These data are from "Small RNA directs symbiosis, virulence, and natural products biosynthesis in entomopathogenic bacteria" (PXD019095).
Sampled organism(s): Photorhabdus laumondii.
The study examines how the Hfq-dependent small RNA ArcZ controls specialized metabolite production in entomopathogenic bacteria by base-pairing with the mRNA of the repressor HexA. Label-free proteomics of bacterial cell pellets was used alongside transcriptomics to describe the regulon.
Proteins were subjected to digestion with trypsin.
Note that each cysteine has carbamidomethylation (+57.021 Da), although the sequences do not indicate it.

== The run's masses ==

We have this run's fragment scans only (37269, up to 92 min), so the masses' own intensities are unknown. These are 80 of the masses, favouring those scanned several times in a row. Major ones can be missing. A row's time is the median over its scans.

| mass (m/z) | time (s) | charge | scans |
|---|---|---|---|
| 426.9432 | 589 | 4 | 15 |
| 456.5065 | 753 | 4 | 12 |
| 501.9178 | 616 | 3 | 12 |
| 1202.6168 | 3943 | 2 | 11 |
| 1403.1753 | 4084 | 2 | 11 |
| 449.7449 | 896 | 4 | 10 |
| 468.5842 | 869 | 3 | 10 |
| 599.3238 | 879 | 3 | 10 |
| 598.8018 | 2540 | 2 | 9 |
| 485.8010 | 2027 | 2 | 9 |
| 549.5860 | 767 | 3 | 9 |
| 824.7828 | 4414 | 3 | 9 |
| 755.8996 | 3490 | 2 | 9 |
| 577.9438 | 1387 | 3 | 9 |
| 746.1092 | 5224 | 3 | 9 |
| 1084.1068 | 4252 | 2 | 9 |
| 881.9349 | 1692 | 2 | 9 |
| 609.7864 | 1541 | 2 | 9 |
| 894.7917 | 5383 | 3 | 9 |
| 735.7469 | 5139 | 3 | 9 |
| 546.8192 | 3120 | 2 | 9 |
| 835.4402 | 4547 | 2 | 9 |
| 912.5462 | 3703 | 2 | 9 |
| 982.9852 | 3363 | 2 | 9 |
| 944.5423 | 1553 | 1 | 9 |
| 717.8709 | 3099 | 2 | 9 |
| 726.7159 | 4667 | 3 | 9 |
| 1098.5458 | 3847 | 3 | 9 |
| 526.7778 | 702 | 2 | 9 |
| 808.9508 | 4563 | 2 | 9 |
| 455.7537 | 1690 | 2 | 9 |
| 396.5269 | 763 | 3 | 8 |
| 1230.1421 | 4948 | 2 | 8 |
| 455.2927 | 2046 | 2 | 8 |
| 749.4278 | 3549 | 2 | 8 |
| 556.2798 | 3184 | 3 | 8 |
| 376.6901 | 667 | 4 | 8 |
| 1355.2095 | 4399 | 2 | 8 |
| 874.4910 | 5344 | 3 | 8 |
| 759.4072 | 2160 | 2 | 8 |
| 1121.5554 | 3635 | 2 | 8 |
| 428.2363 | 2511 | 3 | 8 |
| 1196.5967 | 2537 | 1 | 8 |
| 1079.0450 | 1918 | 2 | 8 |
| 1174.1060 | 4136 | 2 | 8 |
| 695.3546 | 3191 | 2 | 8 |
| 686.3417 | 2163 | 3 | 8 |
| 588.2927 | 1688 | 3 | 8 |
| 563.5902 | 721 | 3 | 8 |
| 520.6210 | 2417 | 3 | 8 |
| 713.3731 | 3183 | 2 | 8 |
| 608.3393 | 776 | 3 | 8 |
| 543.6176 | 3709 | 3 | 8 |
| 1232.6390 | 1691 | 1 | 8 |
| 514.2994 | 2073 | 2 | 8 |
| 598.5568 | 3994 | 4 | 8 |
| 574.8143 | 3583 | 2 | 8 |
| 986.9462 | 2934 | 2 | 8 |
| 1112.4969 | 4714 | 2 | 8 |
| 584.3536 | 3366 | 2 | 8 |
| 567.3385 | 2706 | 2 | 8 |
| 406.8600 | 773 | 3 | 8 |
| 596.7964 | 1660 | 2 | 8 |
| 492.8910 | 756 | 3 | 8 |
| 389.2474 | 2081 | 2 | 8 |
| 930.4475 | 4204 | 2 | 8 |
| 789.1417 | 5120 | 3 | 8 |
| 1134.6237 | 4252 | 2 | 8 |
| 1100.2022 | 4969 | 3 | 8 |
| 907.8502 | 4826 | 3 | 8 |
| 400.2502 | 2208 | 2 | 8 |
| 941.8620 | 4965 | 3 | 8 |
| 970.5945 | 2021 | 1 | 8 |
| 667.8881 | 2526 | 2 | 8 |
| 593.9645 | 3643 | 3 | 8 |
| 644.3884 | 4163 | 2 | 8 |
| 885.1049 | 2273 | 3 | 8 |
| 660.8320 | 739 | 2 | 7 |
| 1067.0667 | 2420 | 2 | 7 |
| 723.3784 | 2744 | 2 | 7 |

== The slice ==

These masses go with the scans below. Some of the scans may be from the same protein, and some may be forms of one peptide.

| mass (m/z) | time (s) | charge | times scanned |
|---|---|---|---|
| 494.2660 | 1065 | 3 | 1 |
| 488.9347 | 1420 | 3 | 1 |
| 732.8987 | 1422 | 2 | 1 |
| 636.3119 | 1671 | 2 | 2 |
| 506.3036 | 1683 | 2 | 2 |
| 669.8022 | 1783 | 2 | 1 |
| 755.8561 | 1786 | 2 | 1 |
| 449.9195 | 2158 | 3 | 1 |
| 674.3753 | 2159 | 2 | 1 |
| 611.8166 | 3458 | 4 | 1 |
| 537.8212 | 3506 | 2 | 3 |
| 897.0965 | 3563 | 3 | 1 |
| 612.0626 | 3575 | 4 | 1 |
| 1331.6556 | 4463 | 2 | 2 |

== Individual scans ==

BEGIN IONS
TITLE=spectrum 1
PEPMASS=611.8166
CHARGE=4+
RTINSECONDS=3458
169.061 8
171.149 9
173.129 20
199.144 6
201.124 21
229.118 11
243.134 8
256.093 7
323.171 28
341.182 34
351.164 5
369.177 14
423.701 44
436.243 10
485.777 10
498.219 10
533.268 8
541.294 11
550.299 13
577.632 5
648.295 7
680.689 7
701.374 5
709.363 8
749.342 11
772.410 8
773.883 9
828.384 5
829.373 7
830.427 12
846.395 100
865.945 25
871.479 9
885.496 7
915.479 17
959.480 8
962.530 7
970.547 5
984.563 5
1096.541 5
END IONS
Possible sequences:
1. EGSIEVVALEHALHIPTDNNTGK, probability 99%
From: a variant or close relative of Photorhabdus luminescens subsp. laumondii TTO1 complete genome segment 12/17 (plu3254, Q7N244)
Peak labels:
* 169.061 = b2-18
* 171.149 = internal-VV-28
* 173.129 = internal-SI-28
* 199.144 = internal-VV
* 201.124 = internal-SI
* 229.118 = internal-EV
* 243.134 = internal-IE
* 256.093 = b3-18
* 369.177 = b4-18
* 423.701 = y8(2+)
* 498.219 = b5-18
* 533.268 = y5
* 577.632 = y16(3+)
* 648.295 = y6
* 709.363 = y13(2+)
* 749.342 = y7
* 772.410 = y22(3+)
* 773.883 = y14(2+)
* 828.384 = y8-18
* 829.373 = y8-17
* 830.427 = y15(2+)
* 846.395 = y8
* 865.945 = y16(2+)
* 915.479 = y17(2+)
* 959.480 = y9
* 1096.541 = y10

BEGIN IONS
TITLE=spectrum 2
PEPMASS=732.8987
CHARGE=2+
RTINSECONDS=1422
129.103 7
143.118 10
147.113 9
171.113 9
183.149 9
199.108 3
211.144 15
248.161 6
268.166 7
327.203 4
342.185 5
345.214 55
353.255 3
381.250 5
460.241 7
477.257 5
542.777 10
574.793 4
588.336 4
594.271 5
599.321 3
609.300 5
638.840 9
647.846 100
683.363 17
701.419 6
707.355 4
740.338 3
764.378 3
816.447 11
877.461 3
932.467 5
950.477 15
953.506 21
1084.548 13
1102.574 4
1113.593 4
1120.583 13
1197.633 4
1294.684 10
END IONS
Possible sequences:
1. VAPLMHDIKDPTK, probability 99%
From: Photorhabdus luminescens subsp. laumondii TTO1 complete genome segment 12/17 (plu3254, Q7N244)
Peak labels:
* 129.103 = y1-18
* 143.118 = a2
* 147.113 = y1
* 171.113 = b2
* 183.149 = internal-PL-28
* 199.108 = internal-PT
* 211.144 = internal-PL
* 248.161 = y2
* 268.166 = b3
* 327.203 = y3-18
* 342.185 = internal-PLM
* 345.214 = y3
* 353.255 = a4
* 381.250 = b4
* 460.241 = y4
* 477.257 = y8(2+)
* 542.777 = y9(2+)
* 588.336 = y5
* 594.271 = internal-PLMHD
* 599.321 = y10(2+)
* 638.840 = y11-18(2+)
* 647.846 = y11(2+)
* 683.363 = y12(2+)
* 701.419 = y6
* 707.355 = internal-PLMHDI
* 764.378 = b7
* 816.447 = y7
* 877.461 = b8
* 953.506 = y8
* 1084.548 = y9
* 1102.574 = b10-18
* 1120.583 = b10
* 1197.633 = y10
* 1294.684 = y11

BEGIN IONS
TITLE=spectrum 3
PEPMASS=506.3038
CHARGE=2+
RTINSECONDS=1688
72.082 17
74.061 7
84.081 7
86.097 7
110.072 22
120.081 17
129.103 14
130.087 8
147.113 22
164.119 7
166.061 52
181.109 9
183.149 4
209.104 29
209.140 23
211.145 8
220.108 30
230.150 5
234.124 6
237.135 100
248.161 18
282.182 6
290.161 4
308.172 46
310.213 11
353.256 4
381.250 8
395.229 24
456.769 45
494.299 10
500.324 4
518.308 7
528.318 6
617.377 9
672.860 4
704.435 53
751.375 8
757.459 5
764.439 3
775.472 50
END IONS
Possible sequences:
1. VHAPLVFTK, probability 99%
From: Photorhabdus luminescens subsp. laumondii TTO1 complete genome segment 12/17 (plu3254, Q7N244)
Peak labels:
* 72.082 = imm V
* 74.061 = imm T
* 84.081 = imm K-17
* 86.097 = imm L/I
* 110.072 = imm H
* 120.081 = imm F
* 129.103 = y1-18
* 130.087 = y1-17
* 147.113 = y1
* 181.109 = internal-HA-28
* 183.149 = internal-PL-28
* 209.104 = internal-HA
* 209.140 = a2
* 211.145 = internal-PL
* 230.150 = y2-18
* 237.135 = b2
* 248.161 = y2
* 282.182 = internal-APL
* 290.161 = b3-18
* 308.172 = b3
* 310.213 = internal-PLV
* 381.250 = internal-APLV
* 395.229 = y3
* 456.769 = y8(2+)
* 494.299 = y4
* 518.308 = b5
* 617.377 = b6
* 704.435 = y6
* 757.459 = y7-18
* 764.439 = b7
* 775.472 = y7

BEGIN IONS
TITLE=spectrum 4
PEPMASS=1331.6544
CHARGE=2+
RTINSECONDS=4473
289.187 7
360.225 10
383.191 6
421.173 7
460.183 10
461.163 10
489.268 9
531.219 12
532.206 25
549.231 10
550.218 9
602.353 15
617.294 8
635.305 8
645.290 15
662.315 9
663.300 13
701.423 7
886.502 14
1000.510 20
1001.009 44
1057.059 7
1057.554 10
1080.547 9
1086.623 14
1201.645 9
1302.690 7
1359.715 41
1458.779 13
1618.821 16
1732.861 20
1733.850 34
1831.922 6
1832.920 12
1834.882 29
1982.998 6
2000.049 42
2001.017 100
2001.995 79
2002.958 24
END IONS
Possible sequences:
1. ENSFALPAVN(deam)CVGTDSINAVLEAAAK, probability 45%
2. EN(deam)SFALPAVNCVGTDSINAVLEAAAK, probability 40%
From: Fructose-bisphosphate aldolase (fbaA, A0A6L9JJG4)
Peak labels (first sequence):
* 289.187 = y3
* 360.225 = y4
* 383.191 = internal-PAVN(deam)
* 460.183 = b4-18
* 461.163 = b4-17
* 489.268 = y5
* 531.219 = b5-18
* 532.206 = b5-17
* 549.231 = b5
* 602.353 = y6
* 645.290 = b6-17
* 662.315 = b6
* 701.423 = y7
* 886.502 = y9
* 1001.009 = y20(2+)
* 1057.554 = y21(2+)
* 1086.623 = y11
* 1201.645 = y12
* 1302.690 = y13
* 1359.715 = y14
* 1458.779 = y15
* 1618.821 = y16
* 1733.850 = y17
* 1832.920 = y18
* 1982.998 = y20-18
* 2001.017 = y20
* 2001.995 = y20 iso1

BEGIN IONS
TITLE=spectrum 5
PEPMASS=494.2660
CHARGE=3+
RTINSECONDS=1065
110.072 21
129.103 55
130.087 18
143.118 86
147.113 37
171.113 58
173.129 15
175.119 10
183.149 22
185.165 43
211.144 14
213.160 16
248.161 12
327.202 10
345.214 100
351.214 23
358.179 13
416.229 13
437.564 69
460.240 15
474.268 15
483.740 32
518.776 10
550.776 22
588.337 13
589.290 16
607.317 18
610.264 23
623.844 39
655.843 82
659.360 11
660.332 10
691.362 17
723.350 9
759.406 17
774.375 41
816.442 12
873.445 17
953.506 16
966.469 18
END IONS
Against scan 2, this peptide measures about 15.99 Da heavier. Shared peaks include scan 2's b2, y1, y2, y3, y4, y5, y7 and y8. Moved by the same mass, divided by the ion's charge: scan 2's y9(2+) to 550.776, y10(2+) to 607.317, y11(2+) to 655.843, y12(2+) to 691.362.
Possible sequences:
1. VAPLM(ox)HDIKDPTK, probability 99%
From: Photorhabdus luminescens subsp. laumondii TTO1 complete genome segment 12/17 (plu3254, Q7N244)
Peak labels:
* 110.072 = imm H
* 129.103 = y1-18
* 130.087 = y1-17
* 143.118 = a2
* 147.113 = y1
* 171.113 = b2
* 183.149 = internal-PL-28
* 211.144 = internal-PL
* 248.161 = y2
* 327.202 = y3-18
* 345.214 = y3
* 351.214 = y6(2+)
* 358.179 = internal-PLM(ox)
* 437.564 = y11(3+)
* 460.240 = y4
* 518.776 = y9-64(2+)
* 550.776 = y9(2+)
* 588.337 = y5
* 607.317 = y10(2+)
* 610.264 = internal-PLM(ox)HD
* 623.844 = y11-64(2+)
* 655.843 = y11(2+)
* 659.360 = y12-64(2+)
* 691.362 = y12(2+)
* 723.350 = internal-PLM(ox)HDI
* 816.442 = y7
* 953.506 = y8

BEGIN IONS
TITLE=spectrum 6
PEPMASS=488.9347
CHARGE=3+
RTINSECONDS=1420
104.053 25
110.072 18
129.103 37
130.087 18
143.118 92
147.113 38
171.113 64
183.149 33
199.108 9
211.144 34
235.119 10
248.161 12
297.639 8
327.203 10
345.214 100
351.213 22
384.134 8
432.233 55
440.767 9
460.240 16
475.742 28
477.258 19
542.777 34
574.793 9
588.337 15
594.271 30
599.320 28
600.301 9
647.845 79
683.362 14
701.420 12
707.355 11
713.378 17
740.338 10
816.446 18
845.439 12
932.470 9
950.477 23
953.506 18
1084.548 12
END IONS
The same neutral mass as scan 2, at another charge and at about the same time. The peaks in common include scan 2's y7, y8, y8(2+), y9, y9(2+), y10(2+), y11(2+) and y12(2+).
Possible sequences:
1. VAPLMHDIKDPTK, probability 99%
From: Photorhabdus luminescens subsp. laumondii TTO1 complete genome segment 12/17 (plu3254, Q7N244)
Peak labels:
* 104.053 = imm M
* 110.072 = imm H
* 129.103 = y1-18
* 130.087 = y1-17
* 143.118 = a2
* 147.113 = y1
* 171.113 = b2
* 183.149 = internal-PL-28
* 199.108 = internal-PT
* 211.144 = internal-PL
* 248.161 = y2
* 327.203 = y3-18
* 345.214 = y3
* 351.213 = y6(2+)
* 384.134 = internal-MHD
* 432.233 = y11(3+)
* 460.240 = y4
* 477.258 = y8(2+)
* 542.777 = y9(2+)
* 588.337 = y5
* 594.271 = internal-PLMHD
* 599.320 = y10(2+)
* 647.845 = y11(2+)
* 683.362 = y12(2+)
* 701.420 = y6
* 707.355 = internal-PLMHDI
* 816.446 = y7
* 953.506 = y8
* 1084.548 = y9

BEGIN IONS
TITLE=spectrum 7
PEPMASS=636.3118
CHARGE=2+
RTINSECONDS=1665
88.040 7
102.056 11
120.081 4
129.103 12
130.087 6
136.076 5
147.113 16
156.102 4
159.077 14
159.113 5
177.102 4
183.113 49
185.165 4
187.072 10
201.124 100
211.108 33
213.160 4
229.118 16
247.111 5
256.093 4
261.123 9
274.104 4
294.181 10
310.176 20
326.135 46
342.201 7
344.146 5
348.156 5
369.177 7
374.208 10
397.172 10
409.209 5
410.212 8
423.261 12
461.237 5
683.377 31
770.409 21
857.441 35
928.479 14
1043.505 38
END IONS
Possible sequences:
1. EVDASSPYLYK, probability 99%
From: Photorhabdus luminescens subsp. laumondii TTO1 complete genome segment 12/17 (plu3254, Q7N244)
Peak labels:
* 88.040 = imm D
* 102.056 = a1
* 129.103 = y1-18
* 130.087 = y1-17
* 136.076 = imm Y
* 147.113 = y1
* 159.077 = internal-AS
* 187.072 = internal-DA
* 201.124 = a2
* 211.108 = b2-18
* 229.118 = b2
* 256.093 = internal-DAS-18
* 261.123 = internal-PY
* 274.104 = internal-DAS
* 310.176 = y2
* 326.135 = b3-18
* 344.146 = b3
* 348.156 = internal-SPY
* 374.208 = internal-PYL
* 397.172 = b4-18
* 423.261 = y3
* 461.237 = internal-SPYL
* 683.377 = y5
* 770.409 = y6
* 857.441 = y7
* 928.479 = y8
* 1043.505 = y9

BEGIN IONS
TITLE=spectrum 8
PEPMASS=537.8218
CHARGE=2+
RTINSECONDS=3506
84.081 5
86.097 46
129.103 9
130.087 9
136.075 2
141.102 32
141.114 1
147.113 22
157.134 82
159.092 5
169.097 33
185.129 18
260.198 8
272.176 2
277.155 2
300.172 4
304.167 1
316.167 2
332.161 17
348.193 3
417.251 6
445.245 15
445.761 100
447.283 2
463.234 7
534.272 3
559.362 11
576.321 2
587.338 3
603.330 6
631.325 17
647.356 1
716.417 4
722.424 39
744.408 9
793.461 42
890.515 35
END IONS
Possible sequences:
1. AIPAYLWLK, probability 99%
From: Photorhabdus luminescens subsp. laumondii TTO1 complete genome segment 12/17 (plu3254, Q7N244)
Peak labels:
* 84.081 = imm K-17
* 86.097 = imm L/I
* 129.103 = y1-18
* 130.087 = y1-17
* 136.075 = imm Y
* 141.102 = internal-PA-28
* 147.113 = y1
* 157.134 = a2
* 159.092 = imm W
* 169.097 = internal-PA
* 185.129 = b2
* 260.198 = y2
* 272.176 = internal-LW-28
* 277.155 = internal-YL
* 300.172 = internal-LW
* 332.161 = internal-PAY
* 348.193 = internal-AYL
* 445.245 = internal-IPAY
* 445.761 = y7(2+)
* 463.234 = internal-YLW
* 534.272 = internal-AYLW
* 559.362 = y4
* 576.321 = internal-YLWL
* 631.325 = internal-PAYLW
* 722.424 = y5
* 744.408 = internal-PAYLWL
* 793.461 = y6
* 890.515 = y7

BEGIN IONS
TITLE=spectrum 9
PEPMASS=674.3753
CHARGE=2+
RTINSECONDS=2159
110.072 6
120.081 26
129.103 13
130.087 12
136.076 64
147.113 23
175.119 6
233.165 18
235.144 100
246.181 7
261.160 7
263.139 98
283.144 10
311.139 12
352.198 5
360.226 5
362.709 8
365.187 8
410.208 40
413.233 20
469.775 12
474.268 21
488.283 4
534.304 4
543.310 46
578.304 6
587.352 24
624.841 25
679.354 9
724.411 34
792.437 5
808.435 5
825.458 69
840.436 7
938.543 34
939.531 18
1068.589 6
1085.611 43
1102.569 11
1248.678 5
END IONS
Possible sequences:
1. VYFITHLNNVK, probability 99%
From: a variant or close relative of Photorhabdus luminescens subsp. laumondii TTO1 complete genome segment 12/17 (plu3254, Q7N244)
Peak labels:
* 110.072 = imm H
* 120.081 = imm F
* 129.103 = y1-18
* 130.087 = y1-17
* 136.076 = imm Y
* 147.113 = y1
* 233.165 = internal-FI-28
* 235.144 = a2
* 246.181 = y2
* 261.160 = internal-FI
* 263.139 = b2
* 283.144 = internal-YF-28
* 311.139 = internal-YF
* 352.198 = internal-ITH
* 360.226 = y3
* 362.709 = y6(2+)
* 410.208 = b3
* 413.233 = y7(2+)
* 469.775 = y8(2+)
* 474.268 = y4
* 534.304 = y9-18(2+)
* 543.310 = y9(2+)
* 587.352 = y5
* 624.841 = y10(2+)
* 724.411 = y6
* 808.435 = y7-17
* 825.458 = y7
* 938.543 = y8
* 939.531 = y8 iso1
* 1068.589 = y9-17
* 1085.611 = y9
* 1102.569 = b9
* 1248.678 = y10

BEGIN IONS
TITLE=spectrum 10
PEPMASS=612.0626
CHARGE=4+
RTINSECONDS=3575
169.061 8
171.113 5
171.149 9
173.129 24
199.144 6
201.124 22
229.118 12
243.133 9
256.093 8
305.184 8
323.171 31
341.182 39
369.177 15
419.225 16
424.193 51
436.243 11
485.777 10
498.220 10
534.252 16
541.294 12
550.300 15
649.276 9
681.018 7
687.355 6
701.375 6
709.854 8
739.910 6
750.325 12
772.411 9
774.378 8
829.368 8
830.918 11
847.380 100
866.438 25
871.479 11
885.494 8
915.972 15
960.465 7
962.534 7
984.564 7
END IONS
Relative to scan 1, the neutral mass is about 0.98 Da heavier. Moved by the same mass, divided by the ion's charge: that scan's y5 to 534.252, y6 to 649.276, y7 to 750.325, y8 to 847.380, y8(2+) to 424.193.
Possible sequences:
1. EGSIEVVALEHALHIPTDN(deam)NTGK, probability 90%
2. EGSIEVVALEHALHIPTDNN(deam)TGK, probability 10%
From: a variant or close relative of Photorhabdus luminescens subsp. laumondii TTO1 complete genome segment 12/17 (plu3254, Q7N244)
Peak labels (first sequence):
* 169.061 = b2-18
* 171.113 = internal-VA
* 171.149 = internal-VV-28
* 173.129 = internal-SI-28
* 199.144 = internal-VV
* 201.124 = internal-SI
* 229.118 = internal-EV
* 243.133 = internal-IE
* 256.093 = b3-18
* 305.184 = y3
* 369.177 = b4-18
* 419.225 = y4
* 424.193 = y8(2+)
* 498.220 = b5-18
* 534.252 = y5
* 649.276 = y6
* 709.854 = y13(2+)
* 750.325 = y7
* 774.378 = y14(2+)
* 829.368 = y8-18
* 830.918 = y15(2+)
* 847.380 = y8
* 866.438 = y16(2+)
* 915.972 = y17(2+)
* 960.465 = y9

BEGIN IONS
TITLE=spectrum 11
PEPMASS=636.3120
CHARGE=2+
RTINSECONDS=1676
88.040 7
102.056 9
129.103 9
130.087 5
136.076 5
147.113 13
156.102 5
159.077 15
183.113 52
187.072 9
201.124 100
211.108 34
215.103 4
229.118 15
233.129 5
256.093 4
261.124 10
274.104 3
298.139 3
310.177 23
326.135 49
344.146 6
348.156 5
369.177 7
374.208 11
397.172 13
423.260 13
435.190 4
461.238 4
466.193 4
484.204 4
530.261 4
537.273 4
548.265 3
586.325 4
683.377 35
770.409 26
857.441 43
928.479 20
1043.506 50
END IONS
The same precursor as scan 7 and at about the same time. Recurring here: scan 7's y1, y2, y3, y5, y6, y7, y8 and y9.
Possible sequences:
1. EVDASSPYLYK, probability 99%
From: Photorhabdus luminescens subsp. laumondii TTO1 complete genome segment 12/17 (plu3254, Q7N244)
Peak labels:
* 88.040 = imm D
* 102.056 = a1
* 129.103 = y1-18
* 130.087 = y1-17
* 136.076 = imm Y
* 147.113 = y1
* 159.077 = internal-AS
* 187.072 = internal-DA
* 201.124 = a2
* 211.108 = b2-18
* 215.103 = internal-VD
* 229.118 = b2
* 233.129 = internal-PY-28
* 256.093 = internal-DAS-18
* 261.124 = internal-PY
* 274.104 = internal-DAS
* 310.177 = y2
* 326.135 = b3-18
* 344.146 = b3
* 348.156 = internal-SPY
* 374.208 = internal-PYL
* 397.172 = b4-18
* 423.260 = y3
* 435.190 = internal-SSPY
* 461.238 = internal-SPYL
* 484.204 = b5-18
* 537.273 = internal-PYLY
* 586.325 = y4
* 683.377 = y5
* 770.409 = y6
* 857.441 = y7
* 928.479 = y8
* 1043.506 = y9

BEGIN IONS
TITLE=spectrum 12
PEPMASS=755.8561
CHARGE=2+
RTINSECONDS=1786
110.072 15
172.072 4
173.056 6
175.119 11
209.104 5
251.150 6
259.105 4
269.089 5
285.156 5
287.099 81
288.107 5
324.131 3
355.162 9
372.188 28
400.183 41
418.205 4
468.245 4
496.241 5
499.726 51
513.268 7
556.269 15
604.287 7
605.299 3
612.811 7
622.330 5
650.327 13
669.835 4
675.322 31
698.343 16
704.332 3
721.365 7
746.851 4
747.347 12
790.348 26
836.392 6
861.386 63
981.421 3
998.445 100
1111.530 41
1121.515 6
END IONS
Possible sequences:
1. DGNIIHADAWNER, probability 99%
From: Photorhabdus luminescens subsp. laumondii TTO1 complete genome segment 12/17 (plu3254, Q7N244)
Peak labels:
* 110.072 = imm H
* 172.072 = internal-GN
* 173.056 = b2
* 175.119 = y1
* 209.104 = internal-HA
* 251.150 = internal-IH
* 259.105 = a3
* 269.089 = b3-18
* 285.156 = internal-GNI
* 287.099 = b3
* 288.107 = b3 iso1
* 324.131 = internal-HAD
* 372.188 = a4
* 400.183 = b4
* 418.205 = y3
* 496.241 = b5-17
* 499.726 = y8(2+)
* 513.268 = b5
* 556.269 = y9(2+)
* 604.287 = y4
* 605.299 = y4 iso1
* 612.811 = y10(2+)
* 622.330 = a6
* 650.327 = b6
* 669.835 = y11(2+)
* 675.322 = y5
* 698.343 = y12(2+)
* 704.332 = b7-17
* 721.365 = b7
* 746.851 = parent-18(2+)
* 747.347 = parent-17(2+)
* 790.348 = y6
* 836.392 = b8
* 861.386 = y7
* 981.421 = y8-17
* 998.445 = y8
* 1111.530 = y9

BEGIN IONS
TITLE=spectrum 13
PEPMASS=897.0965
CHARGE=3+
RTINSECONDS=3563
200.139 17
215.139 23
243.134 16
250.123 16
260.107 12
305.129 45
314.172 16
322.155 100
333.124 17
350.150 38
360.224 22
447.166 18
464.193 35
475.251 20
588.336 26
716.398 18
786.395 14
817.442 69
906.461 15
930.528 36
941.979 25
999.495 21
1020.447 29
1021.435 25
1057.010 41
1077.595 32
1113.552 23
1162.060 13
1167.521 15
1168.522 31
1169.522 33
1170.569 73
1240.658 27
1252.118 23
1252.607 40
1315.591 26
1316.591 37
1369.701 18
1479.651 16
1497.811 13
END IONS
Possible sequences:
1. WYNIDDAGQEKEYFITQLDNVK, probability 99%
From: Photorhabdus luminescens subsp. laumondii TTO1 complete genome segment 12/17 (plu3254, Q7N244)
Peak labels:
* 215.139 = internal-IT
* 322.155 = a2
* 350.150 = b2
* 360.224 = y3
* 447.166 = b3-17
* 464.193 = b3
* 475.251 = y4
* 588.336 = y5
* 716.398 = y6
* 817.442 = y7
* 906.461 = y15(2+)
* 930.528 = y8
* 941.979 = y16(2+)
* 999.495 = y17(2+)
* 1057.010 = y18(2+)
* 1077.595 = y9
* 1113.552 = y19(2+)
* 1162.060 = y20-17(2+)
* 1170.569 = y20(2+)
* 1240.658 = y10
* 1369.701 = y11

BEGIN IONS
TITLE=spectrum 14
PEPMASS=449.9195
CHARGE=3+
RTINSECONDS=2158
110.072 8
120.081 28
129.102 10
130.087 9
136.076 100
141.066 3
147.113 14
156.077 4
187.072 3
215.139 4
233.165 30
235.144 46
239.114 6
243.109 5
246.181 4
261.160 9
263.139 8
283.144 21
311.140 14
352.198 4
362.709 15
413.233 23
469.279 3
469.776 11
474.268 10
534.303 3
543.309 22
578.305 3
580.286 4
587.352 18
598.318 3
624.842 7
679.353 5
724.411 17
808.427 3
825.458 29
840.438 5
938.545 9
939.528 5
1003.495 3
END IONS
The same neutral mass as scan 9, at another charge and at about the same time. Recurring here: that scan's y6, y6(2+), y7, y7(2+), y8, y8(2+), y9(2+) and y10(2+).
Possible sequences:
1. VYFITHLNNVK, probability 99%
From: a variant or close relative of Photorhabdus luminescens subsp. laumondii TTO1 complete genome segment 12/17 (plu3254, Q7N244)
Peak labels:
* 110.072 = imm H
* 120.081 = imm F
* 129.102 = y1-18
* 130.087 = y1-17
* 136.076 = imm Y
* 147.113 = y1
* 215.139 = internal-IT
* 233.165 = internal-FI-28
* 235.144 = a2
* 239.114 = internal-TH
* 246.181 = y2
* 261.160 = internal-FI
* 263.139 = b2
* 283.144 = internal-YF-28
* 311.140 = internal-YF
* 352.198 = internal-ITH
* 362.709 = y6(2+)
* 413.233 = y7(2+)
* 469.776 = y8(2+)
* 474.268 = y4
* 534.303 = y9-18(2+)
* 543.309 = y9(2+)
* 587.352 = y5
* 624.842 = y10(2+)
* 724.411 = y6
* 808.427 = y7-17
* 825.458 = y7
* 938.545 = y8

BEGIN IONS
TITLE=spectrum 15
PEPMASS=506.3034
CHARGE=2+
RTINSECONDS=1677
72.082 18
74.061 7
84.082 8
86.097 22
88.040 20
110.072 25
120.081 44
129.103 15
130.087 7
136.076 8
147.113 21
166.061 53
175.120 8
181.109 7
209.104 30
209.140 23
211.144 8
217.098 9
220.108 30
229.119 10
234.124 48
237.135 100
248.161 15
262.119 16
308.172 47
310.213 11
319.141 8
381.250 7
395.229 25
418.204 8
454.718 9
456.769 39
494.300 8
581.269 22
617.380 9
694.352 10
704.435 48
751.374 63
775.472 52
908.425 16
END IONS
The same precursor as scan 3 and at about the same time. Recurring here: scan 3's b6, y1, y2, y3, y4, y6, y7 and y8(2+).
Possible sequences:
1. VHAPLVFTK, probability 99%
From: Photorhabdus luminescens subsp. laumondii TTO1 complete genome segment 12/17 (plu3254, Q7N244)
Peak labels:
* 72.082 = imm V
* 74.061 = imm T
* 84.082 = imm K-17
* 86.097 = imm L/I
* 110.072 = imm H
* 120.081 = imm F
* 129.103 = y1-18
* 130.087 = y1-17
* 147.113 = y1
* 181.109 = internal-HA-28
* 209.104 = internal-HA
* 209.140 = a2
* 211.144 = internal-PL
* 237.135 = b2
* 248.161 = y2
* 308.172 = b3
* 310.213 = internal-PLV
* 381.250 = internal-APLV
* 395.229 = y3
* 456.769 = y8(2+)
* 494.300 = y4
* 617.380 = b6
* 704.435 = y6
* 775.472 = y7
Likely co-fragmented peptide: NFGLYNER (2+, m/z 506.75): y1 175.120, b2 262.119, b3 319.141, y3 418.204, y4 581.269, y5 694.352, y6 751.374

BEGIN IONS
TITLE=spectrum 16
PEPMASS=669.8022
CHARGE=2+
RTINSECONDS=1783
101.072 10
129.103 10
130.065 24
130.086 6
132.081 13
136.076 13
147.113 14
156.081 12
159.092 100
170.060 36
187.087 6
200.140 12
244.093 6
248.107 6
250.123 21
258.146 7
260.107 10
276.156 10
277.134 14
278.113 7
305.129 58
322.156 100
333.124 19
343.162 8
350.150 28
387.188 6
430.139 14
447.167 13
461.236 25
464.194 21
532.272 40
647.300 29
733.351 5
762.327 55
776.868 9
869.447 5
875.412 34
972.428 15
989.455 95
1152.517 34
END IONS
Possible sequences:
1. WYNIDDAGQEK, probability 99%
From: Photorhabdus luminescens subsp. laumondii TTO1 complete genome segment 12/17 (plu3254, Q7N244)
Peak labels:
* 101.072 = imm Q
* 129.103 = y1-18
* 130.086 = y1-17
* 136.076 = imm Y
* 147.113 = y1
* 159.092 = imm W
* 244.093 = internal-DAG
* 250.123 = internal-YN-28
* 258.146 = y2-18
* 276.156 = y2
* 278.113 = internal-YN
* 322.156 = a2
* 343.162 = internal-NID
* 350.150 = b2
* 387.188 = y3-17
* 447.167 = b3-17
* 461.236 = y4
* 464.194 = b3
* 532.272 = y5
* 647.300 = y6
* 762.327 = y7
* 875.412 = y8
* 972.428 = y9-17
* 989.455 = y9
* 1152.517 = y10

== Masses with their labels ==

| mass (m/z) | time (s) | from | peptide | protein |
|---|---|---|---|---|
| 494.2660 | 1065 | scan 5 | VAPLM(ox)HDIKDPTK | Photorhabdus luminescens subsp. laumondii TTO1 complete genome segment 12/17 (Q7N244) |
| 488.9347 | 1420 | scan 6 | VAPLMHDIKDPTK | Photorhabdus luminescens subsp. laumondii TTO1 complete genome segment 12/17 (Q7N244) |
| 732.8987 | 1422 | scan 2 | VAPLMHDIKDPTK | Photorhabdus luminescens subsp. laumondii TTO1 complete genome segment 12/17 (Q7N244) |
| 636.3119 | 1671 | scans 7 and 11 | EVDASSPYLYK | Photorhabdus luminescens subsp. laumondii TTO1 complete genome segment 12/17 (Q7N244) |
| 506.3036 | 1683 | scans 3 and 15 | VHAPLVFTK | Photorhabdus luminescens subsp. laumondii TTO1 complete genome segment 12/17 (Q7N244) |
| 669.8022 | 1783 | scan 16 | WYNIDDAGQEK | Photorhabdus luminescens subsp. laumondii TTO1 complete genome segment 12/17 (Q7N244) |
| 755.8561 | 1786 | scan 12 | DGNIIHADAWNER | Photorhabdus luminescens subsp. laumondii TTO1 complete genome segment 12/17 (Q7N244) |
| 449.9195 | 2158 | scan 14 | VYFITHLNNVK | a variant or close relative of Photorhabdus luminescens subsp. laumondii TTO1 complete genome segment 12/17 (Q7N244) |
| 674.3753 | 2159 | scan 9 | VYFITHLNNVK | a variant or close relative of Photorhabdus luminescens subsp. laumondii TTO1 complete genome segment 12/17 (Q7N244) |
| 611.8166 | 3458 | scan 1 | EGSIEVVALEHALHIPTDNNTGK | a variant or close relative of Photorhabdus luminescens subsp. laumondii TTO1 complete genome segment 12/17 (Q7N244) |
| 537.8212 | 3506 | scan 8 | AIPAYLWLK | Photorhabdus luminescens subsp. laumondii TTO1 complete genome segment 12/17 (Q7N244) |
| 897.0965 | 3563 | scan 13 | WYNIDDAGQEKEYFITQLDNVK | Photorhabdus luminescens subsp. laumondii TTO1 complete genome segment 12/17 (Q7N244) |
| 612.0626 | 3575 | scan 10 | EGSIEVVALEHALHIPTDN(deam)NTGK (site uncertain) | a variant or close relative of Photorhabdus luminescens subsp. laumondii TTO1 complete genome segment 12/17 (Q7N244) |
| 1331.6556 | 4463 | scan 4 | ENSFALPAVN(deam)CVGTDSINAVLEAAAK (site uncertain) | fbaA |

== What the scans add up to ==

- Scans 1, 2, 3, 5, 6, 7, 8, 9, 10, 11, 12, 13, 14, 15 and 16: 9 peptides of Photorhabdus luminescens subsp. laumondii TTO1 complete genome segment 12/17 (plu3254, Q7N244) or of its close relatives.